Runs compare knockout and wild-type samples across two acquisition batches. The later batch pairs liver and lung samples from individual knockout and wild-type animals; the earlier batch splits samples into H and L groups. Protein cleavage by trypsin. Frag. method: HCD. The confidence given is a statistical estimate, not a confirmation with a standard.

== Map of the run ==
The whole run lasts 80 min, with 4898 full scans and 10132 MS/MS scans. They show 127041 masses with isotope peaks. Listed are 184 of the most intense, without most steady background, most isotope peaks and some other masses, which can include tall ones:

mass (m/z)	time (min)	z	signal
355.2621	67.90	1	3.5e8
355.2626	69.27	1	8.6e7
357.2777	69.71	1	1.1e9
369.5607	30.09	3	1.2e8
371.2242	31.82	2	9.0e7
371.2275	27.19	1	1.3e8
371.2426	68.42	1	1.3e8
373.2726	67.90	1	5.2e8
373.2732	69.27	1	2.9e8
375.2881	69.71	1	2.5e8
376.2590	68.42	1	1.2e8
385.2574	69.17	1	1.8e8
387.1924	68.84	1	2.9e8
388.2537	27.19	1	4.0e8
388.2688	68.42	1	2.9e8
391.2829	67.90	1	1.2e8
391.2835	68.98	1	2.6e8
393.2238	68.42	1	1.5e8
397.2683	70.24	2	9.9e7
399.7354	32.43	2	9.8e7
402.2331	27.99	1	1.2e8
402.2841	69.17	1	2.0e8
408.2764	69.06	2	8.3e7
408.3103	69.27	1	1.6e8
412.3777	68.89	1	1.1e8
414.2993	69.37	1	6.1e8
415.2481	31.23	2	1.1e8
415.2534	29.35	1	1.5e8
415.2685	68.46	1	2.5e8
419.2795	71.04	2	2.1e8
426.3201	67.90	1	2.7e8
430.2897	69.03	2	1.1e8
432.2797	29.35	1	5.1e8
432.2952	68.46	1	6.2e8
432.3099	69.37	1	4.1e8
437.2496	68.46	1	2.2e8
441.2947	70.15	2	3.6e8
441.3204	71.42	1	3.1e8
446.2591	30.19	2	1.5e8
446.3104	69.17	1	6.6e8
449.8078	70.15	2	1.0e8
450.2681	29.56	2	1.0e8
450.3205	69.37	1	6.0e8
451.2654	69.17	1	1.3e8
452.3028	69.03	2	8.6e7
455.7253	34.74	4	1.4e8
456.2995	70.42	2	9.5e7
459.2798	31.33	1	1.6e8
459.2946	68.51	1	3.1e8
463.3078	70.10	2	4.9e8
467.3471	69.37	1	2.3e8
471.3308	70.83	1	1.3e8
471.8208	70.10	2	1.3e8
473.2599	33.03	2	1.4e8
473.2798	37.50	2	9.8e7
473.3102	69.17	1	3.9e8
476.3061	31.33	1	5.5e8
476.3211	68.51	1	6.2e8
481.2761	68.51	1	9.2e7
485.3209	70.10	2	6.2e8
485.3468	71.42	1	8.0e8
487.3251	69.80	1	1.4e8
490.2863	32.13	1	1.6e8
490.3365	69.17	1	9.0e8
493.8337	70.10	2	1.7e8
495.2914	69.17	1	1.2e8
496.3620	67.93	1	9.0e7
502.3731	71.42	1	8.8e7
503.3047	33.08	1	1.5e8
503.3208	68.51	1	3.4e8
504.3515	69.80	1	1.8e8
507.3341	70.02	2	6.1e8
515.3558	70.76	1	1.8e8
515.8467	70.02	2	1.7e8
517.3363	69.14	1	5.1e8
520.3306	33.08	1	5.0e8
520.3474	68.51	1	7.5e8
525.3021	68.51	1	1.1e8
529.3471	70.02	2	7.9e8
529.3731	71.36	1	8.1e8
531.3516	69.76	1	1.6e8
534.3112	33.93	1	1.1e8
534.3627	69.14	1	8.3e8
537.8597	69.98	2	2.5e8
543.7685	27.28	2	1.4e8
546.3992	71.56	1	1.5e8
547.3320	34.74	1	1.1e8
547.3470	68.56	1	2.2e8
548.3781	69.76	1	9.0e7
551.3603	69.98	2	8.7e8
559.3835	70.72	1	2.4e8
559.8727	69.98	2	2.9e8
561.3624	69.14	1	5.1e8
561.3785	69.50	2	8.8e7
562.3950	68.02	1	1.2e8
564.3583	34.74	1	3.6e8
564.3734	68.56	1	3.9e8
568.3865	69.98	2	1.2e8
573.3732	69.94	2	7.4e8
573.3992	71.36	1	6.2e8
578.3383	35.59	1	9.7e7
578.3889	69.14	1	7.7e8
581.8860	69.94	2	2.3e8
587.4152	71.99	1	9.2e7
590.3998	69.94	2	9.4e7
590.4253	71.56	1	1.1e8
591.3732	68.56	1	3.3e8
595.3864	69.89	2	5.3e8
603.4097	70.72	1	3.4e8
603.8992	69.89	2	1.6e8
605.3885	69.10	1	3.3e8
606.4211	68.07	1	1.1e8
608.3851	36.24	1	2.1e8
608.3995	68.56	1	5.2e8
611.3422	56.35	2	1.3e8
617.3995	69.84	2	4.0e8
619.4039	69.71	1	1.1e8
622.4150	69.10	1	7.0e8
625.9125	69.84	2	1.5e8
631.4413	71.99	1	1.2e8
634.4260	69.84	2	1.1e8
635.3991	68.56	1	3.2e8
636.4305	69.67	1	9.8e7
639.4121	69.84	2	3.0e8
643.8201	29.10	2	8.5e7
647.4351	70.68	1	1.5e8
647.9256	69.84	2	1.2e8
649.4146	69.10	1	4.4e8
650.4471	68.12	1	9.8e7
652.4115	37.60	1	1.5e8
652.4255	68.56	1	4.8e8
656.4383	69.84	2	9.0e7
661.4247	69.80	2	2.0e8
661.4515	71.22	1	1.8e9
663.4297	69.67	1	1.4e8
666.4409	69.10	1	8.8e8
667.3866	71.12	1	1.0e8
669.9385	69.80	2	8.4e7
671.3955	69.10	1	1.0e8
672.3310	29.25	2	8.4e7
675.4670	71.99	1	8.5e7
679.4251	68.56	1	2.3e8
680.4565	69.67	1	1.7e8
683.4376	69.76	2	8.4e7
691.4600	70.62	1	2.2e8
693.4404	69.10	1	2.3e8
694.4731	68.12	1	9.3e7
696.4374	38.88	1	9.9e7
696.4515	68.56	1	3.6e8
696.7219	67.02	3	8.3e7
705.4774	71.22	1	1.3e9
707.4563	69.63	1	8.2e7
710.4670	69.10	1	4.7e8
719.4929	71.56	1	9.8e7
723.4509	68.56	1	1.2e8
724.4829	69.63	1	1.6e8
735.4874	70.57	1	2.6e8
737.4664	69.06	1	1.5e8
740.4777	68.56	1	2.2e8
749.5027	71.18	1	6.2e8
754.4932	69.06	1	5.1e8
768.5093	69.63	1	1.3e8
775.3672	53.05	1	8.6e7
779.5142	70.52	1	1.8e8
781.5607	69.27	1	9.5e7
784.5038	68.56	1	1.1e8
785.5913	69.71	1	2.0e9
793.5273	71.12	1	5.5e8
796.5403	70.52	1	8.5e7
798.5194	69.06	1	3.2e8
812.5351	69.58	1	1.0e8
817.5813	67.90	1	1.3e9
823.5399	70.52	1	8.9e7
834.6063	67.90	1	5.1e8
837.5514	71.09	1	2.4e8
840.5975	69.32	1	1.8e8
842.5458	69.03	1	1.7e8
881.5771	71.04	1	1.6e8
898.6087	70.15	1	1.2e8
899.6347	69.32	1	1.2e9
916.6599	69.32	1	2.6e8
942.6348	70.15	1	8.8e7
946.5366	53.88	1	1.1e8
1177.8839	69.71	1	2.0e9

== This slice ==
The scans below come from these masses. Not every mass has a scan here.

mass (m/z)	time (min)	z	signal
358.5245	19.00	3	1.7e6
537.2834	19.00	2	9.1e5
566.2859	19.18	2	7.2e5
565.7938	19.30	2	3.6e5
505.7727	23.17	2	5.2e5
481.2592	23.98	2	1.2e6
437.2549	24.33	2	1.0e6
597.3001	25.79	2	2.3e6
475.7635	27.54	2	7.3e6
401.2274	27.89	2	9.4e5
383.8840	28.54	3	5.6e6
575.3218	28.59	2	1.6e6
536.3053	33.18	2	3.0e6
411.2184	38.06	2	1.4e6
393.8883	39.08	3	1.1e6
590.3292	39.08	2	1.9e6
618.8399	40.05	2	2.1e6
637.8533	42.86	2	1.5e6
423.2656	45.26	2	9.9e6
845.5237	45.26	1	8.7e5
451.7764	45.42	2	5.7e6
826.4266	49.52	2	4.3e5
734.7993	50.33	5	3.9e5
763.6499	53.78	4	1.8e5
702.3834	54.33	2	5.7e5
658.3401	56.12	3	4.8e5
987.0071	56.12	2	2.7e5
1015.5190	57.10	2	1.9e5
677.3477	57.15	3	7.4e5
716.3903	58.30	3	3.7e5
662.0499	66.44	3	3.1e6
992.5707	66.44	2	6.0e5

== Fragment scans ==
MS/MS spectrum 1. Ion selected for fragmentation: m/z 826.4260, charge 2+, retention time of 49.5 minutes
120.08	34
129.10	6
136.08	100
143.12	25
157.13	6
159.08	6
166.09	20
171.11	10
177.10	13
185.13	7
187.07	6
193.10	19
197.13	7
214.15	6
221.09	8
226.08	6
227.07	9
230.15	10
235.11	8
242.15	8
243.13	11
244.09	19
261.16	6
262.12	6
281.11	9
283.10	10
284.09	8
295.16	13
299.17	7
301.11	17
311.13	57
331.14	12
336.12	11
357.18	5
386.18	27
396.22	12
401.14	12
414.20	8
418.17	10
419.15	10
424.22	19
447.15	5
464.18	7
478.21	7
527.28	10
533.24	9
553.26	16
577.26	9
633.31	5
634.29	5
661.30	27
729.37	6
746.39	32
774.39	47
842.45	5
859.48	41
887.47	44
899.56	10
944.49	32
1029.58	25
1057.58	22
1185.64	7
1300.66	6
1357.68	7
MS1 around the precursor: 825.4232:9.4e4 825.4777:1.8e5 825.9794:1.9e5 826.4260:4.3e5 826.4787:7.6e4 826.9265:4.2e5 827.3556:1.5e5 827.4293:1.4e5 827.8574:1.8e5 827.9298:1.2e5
Peak annotations: {"y2": 295.16, "b3": 386.18, "b4": 533.24, "b5": 661.30, "b6": 774.39, "b7": 887.47, "b8": 944.49, "b9": 1057.58, "b10": 1185.64, "b11": 1300.66, "b12": 1357.68, "y5-H2O": 577.26, "a5": 633.31, "a6": 746.39, "a7": 859.48, "a9": 1029.58, "int(GIQ)": 299.17, "int(QDG)": 301.11, "int(DGY)": 336.12, "int(IQD)": 357.18, "int(GIQD)": 414.20, "int(QDGY)": 464.18, "Imm-F": 120.08, "Imm-Y": 136.08}
Potential peptides:
* RNDFQLIGIQDGYL: 99%

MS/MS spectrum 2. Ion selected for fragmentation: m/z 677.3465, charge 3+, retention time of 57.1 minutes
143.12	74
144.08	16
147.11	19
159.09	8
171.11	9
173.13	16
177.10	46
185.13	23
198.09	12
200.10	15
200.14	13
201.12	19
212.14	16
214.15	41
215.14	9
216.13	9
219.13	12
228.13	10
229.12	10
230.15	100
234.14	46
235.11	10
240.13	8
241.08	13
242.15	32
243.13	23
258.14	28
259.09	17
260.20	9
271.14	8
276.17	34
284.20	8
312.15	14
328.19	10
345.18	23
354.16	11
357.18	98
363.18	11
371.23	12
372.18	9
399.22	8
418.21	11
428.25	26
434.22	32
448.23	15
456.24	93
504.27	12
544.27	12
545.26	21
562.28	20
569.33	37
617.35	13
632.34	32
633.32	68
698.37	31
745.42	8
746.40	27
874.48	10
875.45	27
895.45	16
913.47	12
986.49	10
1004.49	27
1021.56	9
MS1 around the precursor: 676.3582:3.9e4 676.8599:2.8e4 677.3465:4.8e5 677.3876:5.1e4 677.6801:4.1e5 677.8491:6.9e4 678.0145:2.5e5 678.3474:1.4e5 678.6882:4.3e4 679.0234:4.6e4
Peak annotations: {"y1": 147.11, "y2": 234.14, "y3": 363.18, "y4": 434.22, "y5": 562.28, "y6": 633.32, "y7": 746.40, "y8": 875.45, "y9": 1004.49, "b1": 171.11, "b2": 242.15, "b3": 357.18, "b4": 456.24, "b5": 569.33, "b6": 698.37, "b8": 913.47, "y2-H2O": 216.13, "y3-H2O": 345.18, "y5-H2O": 544.27, "y5-NH3": 545.26, "y9-H2O": 986.49, "b8-H2O": 895.45, "a1": 143.12, "a2": 214.15, "a4": 428.25, "int(SL-CO)": 173.13, "int(LA)": 185.13, "int(AQ)": 200.10, "int(SL)": 201.12, "int(LE-CO)": 215.14, "int(EE-H2O)": 241.08, "int(LE)": 243.13, "int(EE)": 259.09, "int(AQA)": 271.14, "int(DVL)": 328.19, "int(LEE-H2O)": 354.16, "int(LEE)": 372.18, "int(ADVL)": 399.22}
Potential peptides:
* [Carbamidomethyl]-LADVLEQSLEELAQAESK: 90%

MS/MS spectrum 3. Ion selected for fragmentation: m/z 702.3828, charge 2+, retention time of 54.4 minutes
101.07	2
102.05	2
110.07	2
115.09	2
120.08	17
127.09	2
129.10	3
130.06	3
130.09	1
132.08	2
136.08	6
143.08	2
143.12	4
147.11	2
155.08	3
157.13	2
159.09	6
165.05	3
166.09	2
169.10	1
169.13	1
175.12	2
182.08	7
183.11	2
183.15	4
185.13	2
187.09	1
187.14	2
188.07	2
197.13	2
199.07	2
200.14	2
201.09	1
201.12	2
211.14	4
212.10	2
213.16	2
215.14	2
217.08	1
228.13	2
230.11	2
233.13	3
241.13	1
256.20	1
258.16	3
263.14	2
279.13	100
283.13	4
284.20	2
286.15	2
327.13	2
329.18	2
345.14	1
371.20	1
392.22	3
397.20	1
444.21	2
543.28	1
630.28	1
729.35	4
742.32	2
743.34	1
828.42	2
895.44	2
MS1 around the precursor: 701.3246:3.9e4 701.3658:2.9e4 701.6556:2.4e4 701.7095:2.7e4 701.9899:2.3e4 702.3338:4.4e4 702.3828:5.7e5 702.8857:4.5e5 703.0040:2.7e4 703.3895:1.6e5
Peak annotations: {"y1": 182.08, "y2": 279.13, "y3": 392.22, "b2": 286.15, "b5": 630.28, "b6": 729.35, "b7": 828.42, "a2": 258.16, "int(LA-CO)": 157.13, "int(LP-CO)": 183.15, "int(LA)": 185.13, "int(DT-H2O)": 199.07, "int(QV-CO)": 200.14, "int(LP)": 211.14, "int(TQ-H2O)": 212.10, "int(VL)": 213.16, "int(DT)": 217.08, "int(QV)": 228.13, "int(TQ)": 230.11, "int(VLA)": 284.20, "int(DTQ-H2O)": 327.13, "int(TQV)": 329.18, "int(DTQ)": 345.14, "int(VDTQ)": 444.21, "Imm-Q": 101.07, "Imm-Y": 136.08, "Imm-W": 159.09}
Potential peptides:
* WVDTQVVLALPY: 99%

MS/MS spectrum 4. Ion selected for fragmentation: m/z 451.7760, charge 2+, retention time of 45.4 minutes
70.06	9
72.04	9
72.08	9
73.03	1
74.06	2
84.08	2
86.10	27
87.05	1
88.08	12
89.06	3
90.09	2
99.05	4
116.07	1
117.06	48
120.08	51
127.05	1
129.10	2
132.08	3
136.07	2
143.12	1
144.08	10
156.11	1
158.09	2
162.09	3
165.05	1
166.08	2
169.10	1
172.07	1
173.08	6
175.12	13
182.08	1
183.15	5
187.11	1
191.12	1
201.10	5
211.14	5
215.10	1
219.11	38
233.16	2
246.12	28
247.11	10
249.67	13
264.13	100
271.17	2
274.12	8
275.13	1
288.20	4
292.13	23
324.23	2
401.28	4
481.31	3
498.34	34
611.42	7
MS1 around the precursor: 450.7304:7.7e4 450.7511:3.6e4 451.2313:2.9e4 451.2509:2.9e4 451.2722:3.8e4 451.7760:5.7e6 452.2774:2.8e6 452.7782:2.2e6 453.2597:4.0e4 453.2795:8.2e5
Peak annotations: {"y1": 175.12, "y2": 288.20, "y3": 401.28, "y4": 498.34, "y4^2": 249.67, "y5": 611.42, "b2": 292.13, "y1-NH3": 158.09, "y2-NH3": 271.17, "y4-NH3": 481.31, "b2-H2O": 274.12, "a1": 117.06, "a2": 264.13, "int(LP-CO)": 183.15, "int(LP)": 211.14, "int(LPL)": 324.23, "Imm-P": 70.06, "Imm-L/I": 86.10, "Imm-F": 120.08}
Potential peptides:
* [Carbamidomethyl]-SFLPLLR: 75%
* none of these: 25%

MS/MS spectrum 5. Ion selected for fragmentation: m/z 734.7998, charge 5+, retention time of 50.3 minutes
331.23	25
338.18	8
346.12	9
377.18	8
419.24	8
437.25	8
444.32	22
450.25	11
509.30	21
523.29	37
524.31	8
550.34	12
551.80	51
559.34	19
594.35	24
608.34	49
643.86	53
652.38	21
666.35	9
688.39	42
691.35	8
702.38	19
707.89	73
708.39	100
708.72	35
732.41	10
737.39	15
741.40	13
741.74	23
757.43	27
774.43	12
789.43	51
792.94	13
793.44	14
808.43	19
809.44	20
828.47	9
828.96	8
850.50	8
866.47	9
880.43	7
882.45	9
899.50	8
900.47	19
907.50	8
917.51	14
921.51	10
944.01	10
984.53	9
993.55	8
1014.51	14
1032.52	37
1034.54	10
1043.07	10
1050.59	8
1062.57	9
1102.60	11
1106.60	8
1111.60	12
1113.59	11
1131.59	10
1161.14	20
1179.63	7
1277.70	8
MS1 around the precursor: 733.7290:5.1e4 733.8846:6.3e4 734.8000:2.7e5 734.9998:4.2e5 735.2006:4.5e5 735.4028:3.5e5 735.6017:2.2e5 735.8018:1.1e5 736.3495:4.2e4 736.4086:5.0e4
Peak annotations: {"y3": 331.23, "y4": 444.32, "y5": 559.34, "y6": 688.39, "y7": 789.43, "y9": 1032.52, "y10": 1131.59, "y34^3": 1111.60, "b3": 338.18, "b4": 437.25, "b5": 550.34, "b26^3": 809.44, "y8-NH3": 900.47, "y8-H2O^2": 450.25, "y9-H2O": 1014.51, "b4-H2O": 419.24, "b18-NH3^2": 808.43, "int(TED)": 346.12}
Potential peptides:
* HVTVIGGGLMGAGIAQVAAATGH[Carbamidomethyl]TVVLVDQTEDILAK: 20%
* HVTVIGGGLM[Carbamidomethyl]GAGIAQVAAATGHTVVLVDQTEDILAK: 15%
* none of these: 65%
The fragments leave the site open.

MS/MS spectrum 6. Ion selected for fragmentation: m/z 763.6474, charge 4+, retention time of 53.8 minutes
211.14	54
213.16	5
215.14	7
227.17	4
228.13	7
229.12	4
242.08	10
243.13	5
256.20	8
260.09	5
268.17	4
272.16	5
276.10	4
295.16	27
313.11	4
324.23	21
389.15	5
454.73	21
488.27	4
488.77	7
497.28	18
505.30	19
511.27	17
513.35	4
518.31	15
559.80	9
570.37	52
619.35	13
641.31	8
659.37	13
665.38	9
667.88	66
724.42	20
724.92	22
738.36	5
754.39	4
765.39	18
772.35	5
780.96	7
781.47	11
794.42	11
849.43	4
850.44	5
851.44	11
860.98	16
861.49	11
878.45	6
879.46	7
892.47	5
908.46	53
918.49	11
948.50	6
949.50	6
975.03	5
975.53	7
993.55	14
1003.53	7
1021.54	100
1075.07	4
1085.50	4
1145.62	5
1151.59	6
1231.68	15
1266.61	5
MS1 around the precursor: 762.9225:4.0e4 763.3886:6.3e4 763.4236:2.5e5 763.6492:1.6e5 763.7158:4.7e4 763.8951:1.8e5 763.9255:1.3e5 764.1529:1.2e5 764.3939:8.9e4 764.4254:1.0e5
Peak annotations: {"y4": 570.37, "y10^2": 619.35, "y11^2": 667.88, "y12^2": 724.42, "y13^2": 780.96, "y14^2": 860.98, "y15^2": 918.49, "y16^2": 975.03, "y18^2": 1075.07, "b3": 260.09, "y11-NH3^2": 659.37, "b3-H2O": 242.08, "b4-H2O": 313.11, "b9-H2O": 772.35, "b12-H2O": 1085.50, "int(ILP)": 324.23, "int(LDC[Carbamidomethyl])": 389.15, "y12^2 M+1": 724.92, "y13^2 M+1": 781.47, "y16^2 M+1": 975.53}
Potential peptides:
* DGSASGTTLLEALDC[Carbamidomethyl]ILPPTRPTDK[Carbamidomethyl]PLR: 20%
* DGSASGTTLLEALDC[Carbamidomethyl]ILPPTRPTD[Carbamidomethyl]KPLR: 20%
* none of these: 60%
The fragments leave the site open.

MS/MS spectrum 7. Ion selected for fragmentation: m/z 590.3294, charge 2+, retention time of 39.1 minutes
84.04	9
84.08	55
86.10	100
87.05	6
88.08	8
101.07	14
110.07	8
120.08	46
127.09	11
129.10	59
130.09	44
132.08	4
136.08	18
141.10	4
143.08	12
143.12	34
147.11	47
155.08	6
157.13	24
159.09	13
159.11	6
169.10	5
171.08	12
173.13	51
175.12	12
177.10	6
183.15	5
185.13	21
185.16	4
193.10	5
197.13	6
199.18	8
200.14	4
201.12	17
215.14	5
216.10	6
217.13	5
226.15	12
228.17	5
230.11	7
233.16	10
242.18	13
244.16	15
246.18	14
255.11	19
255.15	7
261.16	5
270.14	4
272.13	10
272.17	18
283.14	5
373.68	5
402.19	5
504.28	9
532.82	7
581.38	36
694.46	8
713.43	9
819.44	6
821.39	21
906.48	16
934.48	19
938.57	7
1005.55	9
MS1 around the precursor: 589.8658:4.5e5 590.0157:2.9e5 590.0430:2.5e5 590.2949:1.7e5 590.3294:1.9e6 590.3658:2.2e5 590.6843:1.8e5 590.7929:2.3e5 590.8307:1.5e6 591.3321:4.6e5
Peak annotations: {"y1": 147.11, "y2": 246.18, "y9^2": 532.82, "b2": 272.13, "b7": 821.39, "b8": 934.48, "y1-H2O": 129.10, "y1-NH3": 130.09, "y2-H2O": 228.17, "b2-NH3": 255.11, "b6-H2O^2": 373.68, "b7-H2O^2": 402.19, "a8": 906.48, "Imm-K-NH3": 84.08, "Imm-L/I": 86.10, "Imm-F": 120.08}
Potential peptides:
* DRPFFTGLVK: 98%

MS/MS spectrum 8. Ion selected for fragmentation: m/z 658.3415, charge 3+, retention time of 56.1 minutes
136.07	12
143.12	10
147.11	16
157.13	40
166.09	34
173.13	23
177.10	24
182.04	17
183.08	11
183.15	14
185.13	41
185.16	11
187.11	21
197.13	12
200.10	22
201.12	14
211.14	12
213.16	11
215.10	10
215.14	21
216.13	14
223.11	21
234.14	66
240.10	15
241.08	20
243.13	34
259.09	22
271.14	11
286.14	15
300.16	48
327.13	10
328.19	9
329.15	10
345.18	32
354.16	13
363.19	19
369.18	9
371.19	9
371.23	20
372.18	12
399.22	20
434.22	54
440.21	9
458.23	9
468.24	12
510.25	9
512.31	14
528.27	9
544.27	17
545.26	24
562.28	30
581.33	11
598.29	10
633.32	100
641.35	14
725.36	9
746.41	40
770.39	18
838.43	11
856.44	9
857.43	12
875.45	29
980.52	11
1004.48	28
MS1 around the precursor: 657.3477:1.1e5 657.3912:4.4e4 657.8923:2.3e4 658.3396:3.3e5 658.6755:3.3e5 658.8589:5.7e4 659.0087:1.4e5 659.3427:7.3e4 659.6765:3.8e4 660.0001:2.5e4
Relative to scan 2, this peptide measures about 57.02 Da lighter. The peaks in common include scan 2's y2, y3, y4, y5, y6, y7, y8 and y9. Shifted by that mass: scan 2's b2 to 185.13, b3 to 300.16, b4 to 399.22, b5 to 512.31, b6 to 641.35.
Peak annotations: {"y1": 147.11, "y2": 234.14, "y3": 363.19, "y4": 434.22, "y5": 562.28, "y6": 633.32, "y7": 746.41, "y8": 875.45, "y9": 1004.48, "b2": 185.13, "b3": 300.16, "b4": 399.22, "b5": 512.31, "b6": 641.35, "b8": 856.44, "y2-H2O": 216.13, "y3-H2O": 345.18, "y5-H2O": 544.27, "y5-NH3": 545.26, "y8-H2O": 857.43, "b8-H2O": 838.43, "a2": 157.13, "a4": 371.23, "int(SL-CO)": 173.13, "int(VL-CO)": 185.16, "int(DV-CO)": 187.11, "int(AQ)": 200.10, "int(SL)": 201.12, "int(VL)": 213.16, "int(DV)": 215.10, "int(LE-CO)": 215.14, "int(EE-H2O)": 241.08, "int(LE)": 243.13, "int(EE)": 259.09, "int(AQA)": 271.14, "int(ADV)": 286.14, "int(DVL)": 328.19, "int(QAE)": 329.15, "int(LEQ)": 371.19, "int(LEQS)": 458.23}
Potential peptides:
* LADVLEQSLEELAQAESK: 99%

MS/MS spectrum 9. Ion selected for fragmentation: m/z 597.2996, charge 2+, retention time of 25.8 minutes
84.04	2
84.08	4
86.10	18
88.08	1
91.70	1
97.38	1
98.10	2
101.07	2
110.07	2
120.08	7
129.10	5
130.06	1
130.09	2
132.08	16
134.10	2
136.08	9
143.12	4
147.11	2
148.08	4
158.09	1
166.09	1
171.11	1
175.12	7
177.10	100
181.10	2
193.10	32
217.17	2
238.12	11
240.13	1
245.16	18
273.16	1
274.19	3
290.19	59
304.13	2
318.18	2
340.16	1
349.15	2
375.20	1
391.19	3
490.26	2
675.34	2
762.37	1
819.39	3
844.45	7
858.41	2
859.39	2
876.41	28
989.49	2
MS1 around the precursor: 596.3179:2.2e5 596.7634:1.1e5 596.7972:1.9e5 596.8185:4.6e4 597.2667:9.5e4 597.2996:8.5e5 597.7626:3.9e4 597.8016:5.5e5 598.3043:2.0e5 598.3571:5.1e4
Peak annotations: none made
Potential peptides: unknown

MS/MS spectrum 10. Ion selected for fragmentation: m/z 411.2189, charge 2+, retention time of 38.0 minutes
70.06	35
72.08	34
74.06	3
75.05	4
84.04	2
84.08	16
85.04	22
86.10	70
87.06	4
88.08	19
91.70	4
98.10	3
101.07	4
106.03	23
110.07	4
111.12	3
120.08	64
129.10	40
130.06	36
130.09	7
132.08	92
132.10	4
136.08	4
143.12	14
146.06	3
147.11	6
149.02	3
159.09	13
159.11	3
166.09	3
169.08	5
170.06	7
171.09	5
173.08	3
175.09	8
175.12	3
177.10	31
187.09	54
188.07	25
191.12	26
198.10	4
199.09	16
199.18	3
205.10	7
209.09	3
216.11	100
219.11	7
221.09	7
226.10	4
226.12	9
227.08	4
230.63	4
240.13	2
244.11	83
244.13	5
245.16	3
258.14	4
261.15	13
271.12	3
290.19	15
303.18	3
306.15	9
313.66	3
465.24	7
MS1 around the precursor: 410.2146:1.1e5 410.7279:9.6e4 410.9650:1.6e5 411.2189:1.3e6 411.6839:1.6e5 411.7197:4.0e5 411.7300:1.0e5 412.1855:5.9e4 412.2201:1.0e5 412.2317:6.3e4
Peak annotations: {"y1": 147.11, "y2": 261.15, "y4": 465.24, "b2": 244.11, "y1-H2O": 129.10, "y1-NH3": 130.09, "y2-NH3": 244.13, "b2-H2O": 226.10, "a2": 216.11, "Imm-K-NH3": 84.08, "Imm-L/I": 86.10, "Imm-N": 87.06, "Imm-F": 120.08, "Imm-W": 159.09}
Potential peptides:
* GWLGFNK: 90%

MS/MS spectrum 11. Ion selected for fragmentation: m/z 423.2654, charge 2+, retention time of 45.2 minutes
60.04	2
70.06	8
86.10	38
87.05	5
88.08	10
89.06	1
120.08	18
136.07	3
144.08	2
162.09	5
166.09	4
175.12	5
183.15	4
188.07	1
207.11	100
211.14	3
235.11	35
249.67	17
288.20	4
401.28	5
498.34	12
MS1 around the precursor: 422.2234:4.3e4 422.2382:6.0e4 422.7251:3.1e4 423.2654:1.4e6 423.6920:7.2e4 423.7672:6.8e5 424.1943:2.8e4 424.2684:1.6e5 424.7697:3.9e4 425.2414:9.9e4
Peak annotations: {"y1": 175.12, "y2": 288.20, "y3": 401.28, "y4": 498.34, "y4^2": 249.67, "b2": 235.11, "a1": 60.04, "a2": 207.11, "int(LP-CO)": 183.15, "int(LP)": 211.14, "Imm-P": 70.06, "Imm-L/I": 86.10, "Imm-F": 120.08}
Potential peptides:
* SFLPLLR: 95%

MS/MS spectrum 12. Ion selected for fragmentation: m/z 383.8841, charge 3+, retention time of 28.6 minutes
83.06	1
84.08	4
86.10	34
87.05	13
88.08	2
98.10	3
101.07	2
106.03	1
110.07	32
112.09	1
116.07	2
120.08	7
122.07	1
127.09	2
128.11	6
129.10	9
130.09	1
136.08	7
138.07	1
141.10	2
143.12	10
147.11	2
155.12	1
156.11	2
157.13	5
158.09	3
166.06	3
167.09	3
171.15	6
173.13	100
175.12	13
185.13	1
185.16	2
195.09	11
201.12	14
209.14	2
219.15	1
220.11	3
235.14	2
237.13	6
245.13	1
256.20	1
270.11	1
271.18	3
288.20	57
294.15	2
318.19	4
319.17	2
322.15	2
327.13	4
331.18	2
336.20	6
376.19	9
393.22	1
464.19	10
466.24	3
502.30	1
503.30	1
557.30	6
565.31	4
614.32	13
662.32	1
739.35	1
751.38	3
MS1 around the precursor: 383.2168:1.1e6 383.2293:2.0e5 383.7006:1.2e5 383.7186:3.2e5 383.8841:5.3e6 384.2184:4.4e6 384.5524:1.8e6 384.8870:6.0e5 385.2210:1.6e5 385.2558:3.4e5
Peak annotations: {"y1": 175.12, "y2": 288.20, "y5": 557.30, "y6": 614.32, "y7": 751.38, "y7^2": 376.19, "b2": 201.12, "y1-NH3": 158.09, "y2-NH3": 271.18, "a2": 173.13, "int(HG-CO)": 167.09, "int(HG)": 195.09, "int(VH-CO)": 209.14, "int(VH)": 237.13, "int(PGD)": 270.11, "int(VHG)": 294.15, "int(GPGD)": 327.13, "int(VVH)": 336.20, "int(VVHG)": 393.22, "Imm-L/I": 86.10, "Imm-H": 110.07, "Imm-R-NH3": 112.09}
Potential peptides:
* SLVVHGPGDIR: 90%
* SLVVHGPGDLR: 10%
Mass alone cannot separate the I and L versions.

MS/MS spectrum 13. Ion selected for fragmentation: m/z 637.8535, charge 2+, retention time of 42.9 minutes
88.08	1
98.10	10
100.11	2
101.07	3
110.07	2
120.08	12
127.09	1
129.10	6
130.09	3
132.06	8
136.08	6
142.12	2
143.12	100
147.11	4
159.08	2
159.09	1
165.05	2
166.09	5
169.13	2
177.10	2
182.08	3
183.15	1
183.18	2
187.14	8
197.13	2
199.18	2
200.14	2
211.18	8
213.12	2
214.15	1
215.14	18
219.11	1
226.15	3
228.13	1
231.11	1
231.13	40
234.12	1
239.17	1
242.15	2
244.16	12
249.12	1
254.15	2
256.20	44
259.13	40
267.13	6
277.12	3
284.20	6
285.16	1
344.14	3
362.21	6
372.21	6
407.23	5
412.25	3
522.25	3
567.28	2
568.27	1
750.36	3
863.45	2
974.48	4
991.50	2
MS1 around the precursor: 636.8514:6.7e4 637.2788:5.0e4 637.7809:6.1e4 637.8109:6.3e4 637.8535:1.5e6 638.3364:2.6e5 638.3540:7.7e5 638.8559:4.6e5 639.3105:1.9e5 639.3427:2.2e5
Peak annotations: {"y1": 147.11, "y2": 244.16, "y3": 407.23, "y4": 522.25, "y6": 750.36, "y7": 863.45, "y8": 991.50, "b2": 284.20, "b3": 412.25, "y1-H2O": 129.10, "y1-NH3": 130.09, "y2-H2O": 226.15, "y8-NH3": 974.48, "a1": 143.12, "a2": 256.20, "int(IQ-CO)": 214.15, "int(IQ)": 242.15, "int(LDD)": 344.14, "Imm-Q": 101.07, "Imm-Y": 136.08}
Potential peptides:
* [Carbamidomethyl]-IIQLLDDYPK: 75%
* none of these: 25%

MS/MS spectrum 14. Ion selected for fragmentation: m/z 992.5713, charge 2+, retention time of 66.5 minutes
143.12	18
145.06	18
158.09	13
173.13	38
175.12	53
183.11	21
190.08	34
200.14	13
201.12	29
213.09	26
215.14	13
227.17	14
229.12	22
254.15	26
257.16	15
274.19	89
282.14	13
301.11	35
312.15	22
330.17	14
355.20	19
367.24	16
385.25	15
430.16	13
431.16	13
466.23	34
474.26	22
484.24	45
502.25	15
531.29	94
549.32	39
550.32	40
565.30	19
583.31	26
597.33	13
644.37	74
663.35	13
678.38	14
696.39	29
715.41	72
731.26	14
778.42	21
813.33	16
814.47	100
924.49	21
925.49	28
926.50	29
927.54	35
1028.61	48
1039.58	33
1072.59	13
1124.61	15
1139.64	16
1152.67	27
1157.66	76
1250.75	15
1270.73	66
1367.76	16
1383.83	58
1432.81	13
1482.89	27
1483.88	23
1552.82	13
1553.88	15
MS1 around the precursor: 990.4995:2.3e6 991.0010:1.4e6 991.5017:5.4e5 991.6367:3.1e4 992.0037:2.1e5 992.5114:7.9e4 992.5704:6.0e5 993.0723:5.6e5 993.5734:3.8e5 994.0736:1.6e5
Peak annotations: {"y1": 175.12, "y2": 274.19, "y4": 474.26, "y5": 531.29, "y6": 644.37, "y7": 715.41, "y8": 814.47, "y10": 1028.61, "y11": 1157.66, "y12": 1270.73, "y13": 1383.83, "y14": 1482.89, "b2": 201.12, "b3": 330.17, "b5": 502.25, "y1-NH3": 158.09, "y2-NH3": 257.16, "y11-H2O": 1139.64, "b2-H2O": 183.11, "b3-H2O": 312.15, "b5-H2O": 484.24, "b6-H2O": 583.31, "b7-H2O": 696.39, "b10-H2O": 1039.58, "b11-H2O": 1152.67, "a2": 173.13, "int(TL)": 215.14, "int(LI)": 227.17, "int(VE)": 229.12}
Potential peptides:
* TVETAVLIETLVALGAEVR: 99%

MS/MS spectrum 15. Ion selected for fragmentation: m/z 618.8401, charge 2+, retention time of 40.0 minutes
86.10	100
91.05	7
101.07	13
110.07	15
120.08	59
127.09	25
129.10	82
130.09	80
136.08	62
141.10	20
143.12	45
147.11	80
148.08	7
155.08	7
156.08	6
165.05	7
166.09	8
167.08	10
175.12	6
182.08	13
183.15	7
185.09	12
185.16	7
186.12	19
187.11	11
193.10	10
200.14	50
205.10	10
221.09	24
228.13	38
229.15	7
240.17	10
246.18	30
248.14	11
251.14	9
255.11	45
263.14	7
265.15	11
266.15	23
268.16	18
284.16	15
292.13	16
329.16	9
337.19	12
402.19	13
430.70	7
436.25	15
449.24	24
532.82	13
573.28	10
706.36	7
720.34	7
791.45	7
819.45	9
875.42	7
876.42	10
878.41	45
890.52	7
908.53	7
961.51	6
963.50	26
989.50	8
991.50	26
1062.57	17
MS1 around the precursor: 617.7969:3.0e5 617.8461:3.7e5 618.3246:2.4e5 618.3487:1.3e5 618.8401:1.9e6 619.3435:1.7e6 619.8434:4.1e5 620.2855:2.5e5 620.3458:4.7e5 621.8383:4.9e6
Compared with scan 7, the neutral mass is about 57.02 Da heavier. The peaks in common include that scan's y1, y2 and y9^2. Shifted by that mass: scan 7's b2 to 329.16, b7 to 878.41, b8 to 991.50.
Peak annotations: {"y1": 147.11, "y2": 246.18, "y8": 908.53, "y9^2": 532.82, "b2": 329.16, "b4": 573.28, "b5": 720.34, "b7": 878.41, "b8": 991.50, "y1-H2O": 129.10, "y1-NH3": 130.09, "y2-NH3": 229.15, "b6-H2O^2": 402.19, "b7-H2O^2": 430.70, "a8": 963.50, "Imm-L/I": 86.10, "Imm-F": 120.08}
Potential peptides:
* [Carbamidomethyl]-DRPFFTGLVK: 80%
* D[Carbamidomethyl]RPFFTGLVK: 10%
The fragments leave the site open.

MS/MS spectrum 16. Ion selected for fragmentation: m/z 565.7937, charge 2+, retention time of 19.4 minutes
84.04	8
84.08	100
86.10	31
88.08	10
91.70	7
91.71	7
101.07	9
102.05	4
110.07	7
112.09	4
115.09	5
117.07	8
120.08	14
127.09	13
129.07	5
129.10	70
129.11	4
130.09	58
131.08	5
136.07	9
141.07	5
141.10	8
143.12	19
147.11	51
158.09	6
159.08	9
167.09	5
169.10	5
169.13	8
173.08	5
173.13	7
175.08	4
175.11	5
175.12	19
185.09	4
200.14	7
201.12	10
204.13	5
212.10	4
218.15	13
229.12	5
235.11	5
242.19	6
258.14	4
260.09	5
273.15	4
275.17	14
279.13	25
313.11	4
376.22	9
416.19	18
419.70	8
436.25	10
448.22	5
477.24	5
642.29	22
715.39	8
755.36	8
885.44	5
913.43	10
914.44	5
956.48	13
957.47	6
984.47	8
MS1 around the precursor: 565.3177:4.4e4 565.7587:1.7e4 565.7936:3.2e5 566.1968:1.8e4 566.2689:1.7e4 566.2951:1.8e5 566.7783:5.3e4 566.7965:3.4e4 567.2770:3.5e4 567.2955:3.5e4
Peak annotations: {"y1": 147.11, "y2": 218.15, "y3": 275.17, "y4": 376.22, "y7": 715.39, "y8^2": 436.25, "b2": 260.09, "b3": 416.19, "b5": 642.29, "b6": 755.36, "b8": 913.43, "b9": 984.47, "y1-H2O": 129.10, "y1-NH3": 130.09, "y2-H2O": 200.14, "y2-NH3": 201.12, "y3-NH3": 258.14, "b7-H2O^2": 419.70, "b8-H2O^2": 448.22, "a1": 117.07, "a8": 885.44, "a9": 956.48, "Imm-E-H2O": 84.04, "Imm-K-NH3": 84.08, "Imm-L/I": 86.10, "Imm-E": 102.05, "Imm-R-NH3": 112.09, "Imm-R": 129.11}
Potential peptides:
* [Carbamidomethyl]-SDRPELTGAK: 75%
* none of these: 25%

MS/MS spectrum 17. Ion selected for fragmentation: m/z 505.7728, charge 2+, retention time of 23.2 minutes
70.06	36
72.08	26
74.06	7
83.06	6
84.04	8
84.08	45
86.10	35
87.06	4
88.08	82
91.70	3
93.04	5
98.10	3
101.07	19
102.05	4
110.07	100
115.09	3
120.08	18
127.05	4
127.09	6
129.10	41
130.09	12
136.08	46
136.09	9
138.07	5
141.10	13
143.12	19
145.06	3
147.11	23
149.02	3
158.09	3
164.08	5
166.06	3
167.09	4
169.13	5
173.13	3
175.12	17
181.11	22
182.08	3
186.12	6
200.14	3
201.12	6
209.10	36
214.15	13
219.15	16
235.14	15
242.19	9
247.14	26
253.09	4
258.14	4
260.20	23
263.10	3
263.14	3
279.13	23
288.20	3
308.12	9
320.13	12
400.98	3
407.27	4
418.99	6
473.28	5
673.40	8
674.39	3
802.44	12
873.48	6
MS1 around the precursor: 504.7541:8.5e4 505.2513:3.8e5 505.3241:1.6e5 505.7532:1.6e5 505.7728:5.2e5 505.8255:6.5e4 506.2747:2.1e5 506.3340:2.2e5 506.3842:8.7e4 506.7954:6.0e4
Peak annotations: {"y1": 175.12, "y2": 288.20, "y4": 473.28, "y6": 673.40, "y7": 802.44, "y8": 873.48, "b2": 209.10, "y1-NH3": 158.09, "b3-H2O": 320.13, "a2": 181.11, "Imm-E-H2O": 84.04, "Imm-L/I": 86.10, "Imm-N": 87.06, "Imm-E": 102.05, "Imm-H": 110.07}
Potential peptides:
* HAESIANIR: 90%

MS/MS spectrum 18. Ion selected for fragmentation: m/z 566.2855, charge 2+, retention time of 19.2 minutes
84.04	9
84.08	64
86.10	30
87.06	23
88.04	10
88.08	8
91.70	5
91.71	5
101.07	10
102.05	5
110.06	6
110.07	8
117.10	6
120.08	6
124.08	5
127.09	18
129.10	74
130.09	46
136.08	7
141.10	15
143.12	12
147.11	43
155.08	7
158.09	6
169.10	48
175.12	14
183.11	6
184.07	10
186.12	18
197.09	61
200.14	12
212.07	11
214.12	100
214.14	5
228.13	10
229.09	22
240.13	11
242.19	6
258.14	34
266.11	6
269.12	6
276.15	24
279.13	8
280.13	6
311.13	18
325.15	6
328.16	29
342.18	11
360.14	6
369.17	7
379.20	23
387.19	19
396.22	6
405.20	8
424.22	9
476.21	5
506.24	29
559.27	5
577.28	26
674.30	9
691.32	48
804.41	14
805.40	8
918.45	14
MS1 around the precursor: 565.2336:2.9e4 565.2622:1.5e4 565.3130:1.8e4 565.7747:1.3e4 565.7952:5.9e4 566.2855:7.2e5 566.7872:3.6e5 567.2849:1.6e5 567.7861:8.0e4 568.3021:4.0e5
Peak annotations: {"y1": 147.11, "y2": 276.15, "y3": 405.20, "y4": 506.24, "y5": 577.28, "y6": 691.32, "y7": 804.41, "y8": 918.45, "b2": 214.12, "b3": 328.16, "y1-H2O": 129.10, "y1-NH3": 130.09, "y2-H2O": 258.14, "y3-H2O": 387.19, "y5-H2O": 559.27, "y6-NH3": 674.30, "b2-NH3": 197.09, "b3-NH3": 311.13, "b4-NH3": 424.22, "a2": 186.12, "int(NL-CO)": 200.14, "int(NL)": 228.13, "int(NN)": 229.09, "int(NNL)": 342.18, "int(TEE)": 360.14, "Imm-E-H2O": 84.04, "Imm-K-NH3": 84.08, "Imm-L/I": 86.10, "Imm-N": 87.06, "Imm-E": 102.05}
Potential peptides:
* VNNLNATEEK: 99%

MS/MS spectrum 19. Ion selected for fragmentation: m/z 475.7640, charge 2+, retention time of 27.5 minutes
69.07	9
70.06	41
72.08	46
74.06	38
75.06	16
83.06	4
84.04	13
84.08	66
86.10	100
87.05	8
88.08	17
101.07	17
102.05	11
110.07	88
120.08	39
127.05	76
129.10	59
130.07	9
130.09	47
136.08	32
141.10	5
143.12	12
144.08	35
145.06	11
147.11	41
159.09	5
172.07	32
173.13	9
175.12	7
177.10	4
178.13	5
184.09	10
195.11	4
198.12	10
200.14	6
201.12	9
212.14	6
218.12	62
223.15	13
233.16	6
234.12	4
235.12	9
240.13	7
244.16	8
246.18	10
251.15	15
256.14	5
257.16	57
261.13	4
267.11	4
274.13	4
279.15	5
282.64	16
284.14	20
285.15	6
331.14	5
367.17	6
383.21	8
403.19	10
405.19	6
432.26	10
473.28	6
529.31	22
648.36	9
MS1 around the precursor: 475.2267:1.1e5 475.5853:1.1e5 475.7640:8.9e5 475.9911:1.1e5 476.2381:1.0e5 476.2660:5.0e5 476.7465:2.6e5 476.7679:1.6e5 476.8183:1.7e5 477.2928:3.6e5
Peak annotations: {"y1": 147.11, "y2": 246.18, "y3": 432.26, "y4": 529.31, "b1": 172.07, "b2": 285.15, "y1-H2O": 129.10, "y1-NH3": 130.09, "b3-NH3": 405.19, "a1": 144.08, "a2": 257.16, "int(IH-CO)": 223.15, "int(HP)": 235.12, "int(IH)": 251.15, "int(PW-CO)": 256.14, "int(PW)": 284.14, "int(PWV)": 383.21, "Imm-P": 70.06, "Imm-V": 72.08, "Imm-K-NH3": 84.08, "Imm-L/I": 86.10, "Imm-N": 87.05, "Imm-H": 110.07, "Imm-W": 159.09}
Potential peptides:
* [Carbamidomethyl]-NIHPWVK: 85%
* none of these: 15%

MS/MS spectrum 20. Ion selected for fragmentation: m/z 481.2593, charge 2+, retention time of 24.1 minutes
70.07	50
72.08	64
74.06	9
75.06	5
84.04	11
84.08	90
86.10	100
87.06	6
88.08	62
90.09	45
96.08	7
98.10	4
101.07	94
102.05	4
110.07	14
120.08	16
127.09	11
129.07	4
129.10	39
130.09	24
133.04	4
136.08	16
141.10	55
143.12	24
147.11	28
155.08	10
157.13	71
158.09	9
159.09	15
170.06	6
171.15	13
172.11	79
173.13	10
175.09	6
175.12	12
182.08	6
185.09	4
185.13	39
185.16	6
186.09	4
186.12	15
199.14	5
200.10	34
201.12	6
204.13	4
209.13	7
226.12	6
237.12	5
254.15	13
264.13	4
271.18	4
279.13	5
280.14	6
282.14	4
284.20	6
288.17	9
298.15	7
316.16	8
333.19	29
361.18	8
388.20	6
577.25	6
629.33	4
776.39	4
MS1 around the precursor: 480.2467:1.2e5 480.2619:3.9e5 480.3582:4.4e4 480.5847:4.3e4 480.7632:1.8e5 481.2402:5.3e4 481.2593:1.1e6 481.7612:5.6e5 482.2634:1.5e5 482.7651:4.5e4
Peak annotations: none made
Potential peptides: none found

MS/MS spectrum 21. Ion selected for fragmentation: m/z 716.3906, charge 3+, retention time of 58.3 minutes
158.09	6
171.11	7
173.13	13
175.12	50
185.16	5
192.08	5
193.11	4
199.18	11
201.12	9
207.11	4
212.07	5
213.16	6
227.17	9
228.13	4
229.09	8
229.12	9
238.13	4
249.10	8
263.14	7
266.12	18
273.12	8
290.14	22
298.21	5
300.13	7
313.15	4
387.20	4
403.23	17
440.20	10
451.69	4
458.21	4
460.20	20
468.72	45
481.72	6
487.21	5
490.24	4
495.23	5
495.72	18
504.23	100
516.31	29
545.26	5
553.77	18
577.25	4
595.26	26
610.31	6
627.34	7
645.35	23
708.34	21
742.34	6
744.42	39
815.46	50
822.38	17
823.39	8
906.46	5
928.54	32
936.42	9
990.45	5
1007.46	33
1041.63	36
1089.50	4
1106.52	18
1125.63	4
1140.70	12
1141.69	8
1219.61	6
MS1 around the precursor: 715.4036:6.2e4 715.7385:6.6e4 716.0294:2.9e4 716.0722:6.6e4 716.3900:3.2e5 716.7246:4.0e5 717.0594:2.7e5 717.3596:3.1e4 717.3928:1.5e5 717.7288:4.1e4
Peak annotations: {"y1": 175.12, "y2": 290.14, "y3": 403.23, "y4": 516.31, "y5": 645.35, "y6": 744.42, "y7": 815.46, "y8": 928.54, "y9": 1041.63, "b2": 266.12, "b6": 595.26, "b7": 708.34, "b8": 822.38, "b9": 936.42, "b9^2": 468.72, "b10": 1007.46, "b10^2": 504.23, "b11": 1106.52, "b11^2": 553.77, "b12": 1219.61, "b12^2": 610.31, "y1-NH3": 158.09, "y2-NH3": 273.12, "y5-H2O": 627.34, "b6-H2O": 577.25, "b9-NH3^2": 460.20, "b10-H2O^2": 495.23, "b10-NH3^2": 495.72, "b11-NH3": 1089.50, "b11-NH3^2": 545.26, "a2": 238.13, "int(AV)": 171.11, "int(VL-CO)": 185.16, "int(LL-CO)": 199.18, "int(VE-CO)": 201.12, "int(VL)": 213.16, "int(LL)": 227.17, "int(NI)": 228.13, "int(NN)": 229.09, "int(VE)": 229.12, "int(LLA)": 298.21, "int(NNA)": 300.13}
Potential peptides:
* [Carbamidomethyl]-AHGGTNINNAVLLAVELLDR: 45%
* AH[Carbamidomethyl]GGTNINNAVLLAVELLDR: 25%
* none of these: 30%
The fragments leave the site open.

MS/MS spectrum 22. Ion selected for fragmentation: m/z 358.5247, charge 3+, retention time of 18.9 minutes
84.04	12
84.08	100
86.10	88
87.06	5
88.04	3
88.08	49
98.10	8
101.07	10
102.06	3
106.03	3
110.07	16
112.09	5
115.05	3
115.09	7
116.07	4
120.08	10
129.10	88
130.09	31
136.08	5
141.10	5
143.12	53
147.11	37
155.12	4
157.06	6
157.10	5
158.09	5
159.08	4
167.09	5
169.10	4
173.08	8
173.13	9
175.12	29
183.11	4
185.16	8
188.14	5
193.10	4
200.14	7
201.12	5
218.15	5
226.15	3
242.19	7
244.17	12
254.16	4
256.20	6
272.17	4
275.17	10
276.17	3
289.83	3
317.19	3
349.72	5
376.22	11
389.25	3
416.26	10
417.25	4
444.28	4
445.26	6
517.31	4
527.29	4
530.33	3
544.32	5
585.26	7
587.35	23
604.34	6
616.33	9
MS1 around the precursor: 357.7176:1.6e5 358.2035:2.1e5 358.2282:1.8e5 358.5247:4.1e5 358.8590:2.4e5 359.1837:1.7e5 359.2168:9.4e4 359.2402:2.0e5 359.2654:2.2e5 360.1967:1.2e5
Peak annotations: {"y1": 147.11, "y2": 218.15, "y3": 275.17, "y4": 376.22, "b5": 585.26, "y1-H2O": 129.10, "y1-NH3": 130.09, "y2-H2O": 200.14, "y2-NH3": 201.12, "Imm-E-H2O": 84.04, "Imm-K-NH3": 84.08, "Imm-L/I": 86.10, "Imm-D": 88.04, "Imm-E": 102.06, "Imm-R-NH3": 112.09}
Potential peptides:
* SDRPELTGAK: 99%

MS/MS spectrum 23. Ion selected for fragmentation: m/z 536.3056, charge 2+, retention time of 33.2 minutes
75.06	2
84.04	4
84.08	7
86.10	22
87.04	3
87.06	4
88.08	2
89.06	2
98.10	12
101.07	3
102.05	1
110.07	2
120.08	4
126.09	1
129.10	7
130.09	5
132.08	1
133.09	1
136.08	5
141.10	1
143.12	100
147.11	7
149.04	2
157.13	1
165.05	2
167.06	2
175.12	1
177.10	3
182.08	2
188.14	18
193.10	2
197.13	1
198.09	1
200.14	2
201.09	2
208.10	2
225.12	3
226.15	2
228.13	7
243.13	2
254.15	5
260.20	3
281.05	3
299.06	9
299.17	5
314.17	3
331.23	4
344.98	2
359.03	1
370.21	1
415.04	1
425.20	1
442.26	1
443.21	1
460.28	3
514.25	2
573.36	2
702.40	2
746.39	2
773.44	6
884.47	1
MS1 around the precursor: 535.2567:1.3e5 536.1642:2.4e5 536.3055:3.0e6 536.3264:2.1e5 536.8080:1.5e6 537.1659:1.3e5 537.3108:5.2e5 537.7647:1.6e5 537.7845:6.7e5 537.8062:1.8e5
Peak annotations: {"y1": 147.11, "y2": 260.20, "y3": 331.23, "y4": 460.28, "y5": 573.36, "y6": 702.40, "y7": 773.44, "b2": 299.17, "b3": 370.21, "y1-H2O": 129.10, "y1-NH3": 130.09, "y8-NH3": 884.47, "a1": 143.12, "int(AE)": 201.09, "int(EI-H2O)": 225.12, "int(EI)": 243.13, "int(AEI)": 314.17, "int(AEIE)": 443.21, "Imm-E-H2O": 84.04, "Imm-K-NH3": 84.08, "Imm-L/I": 86.10, "Imm-Q": 101.07, "Imm-E": 102.05}
Potential peptides:
* [Carbamidomethyl]-LQAEIEALK: 75%
* none of these: 25%

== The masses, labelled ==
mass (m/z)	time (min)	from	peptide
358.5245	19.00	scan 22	SDRPELTGAK
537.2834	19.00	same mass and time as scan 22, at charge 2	SDRPELTGAK
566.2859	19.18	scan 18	VNNLNATEEK
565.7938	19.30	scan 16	[Carbamidomethyl]-SDRPELTGAK (uncertain)
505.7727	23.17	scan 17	HAESIANIR
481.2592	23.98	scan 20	unlabelled
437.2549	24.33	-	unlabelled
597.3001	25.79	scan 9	unlabelled
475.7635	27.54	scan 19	[Carbamidomethyl]-NIHPWVK
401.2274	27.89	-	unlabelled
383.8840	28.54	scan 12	SLVVHGPGDIR
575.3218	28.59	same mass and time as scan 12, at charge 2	SLVVHGPGDIR
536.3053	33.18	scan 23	[Carbamidomethyl]-LQAEIEALK (uncertain)
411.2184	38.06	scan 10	GWLGFNK
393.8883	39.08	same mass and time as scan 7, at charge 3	DRPFFTGLVK
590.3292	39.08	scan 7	DRPFFTGLVK
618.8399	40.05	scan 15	[Carbamidomethyl]-DRPFFTGLVK (site uncertain)
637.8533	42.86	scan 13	[Carbamidomethyl]-IIQLLDDYPK (uncertain)
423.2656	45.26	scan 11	SFLPLLR
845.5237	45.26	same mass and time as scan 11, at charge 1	SFLPLLR
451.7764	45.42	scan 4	[Carbamidomethyl]-SFLPLLR (uncertain)
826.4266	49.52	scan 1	RNDFQLIGIQDGYL
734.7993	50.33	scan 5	HVTVIGGGLMGAGIAQVAAATGH[Carbamidomethyl]TVVLVDQTEDILAK (only a guess)
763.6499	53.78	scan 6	DGSASGTTLLEALDC[Carbamidomethyl]ILPPTRPTDK[Carbamidomethyl]PLR (only a guess)
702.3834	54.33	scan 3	WVDTQVVLALPY
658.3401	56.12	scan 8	LADVLEQSLEELAQAESK
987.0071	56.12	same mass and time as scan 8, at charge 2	LADVLEQSLEELAQAESK
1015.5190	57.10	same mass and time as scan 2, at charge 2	[Carbamidomethyl]-LADVLEQSLEELAQAESK
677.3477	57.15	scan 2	[Carbamidomethyl]-LADVLEQSLEELAQAESK
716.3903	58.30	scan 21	[Carbamidomethyl]-AHGGTNINNAVLLAVELLDR (only a guess)
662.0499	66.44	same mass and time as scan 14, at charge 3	TVETAVLIETLVALGAEVR
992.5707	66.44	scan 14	TVETAVLIETLVALGAEVR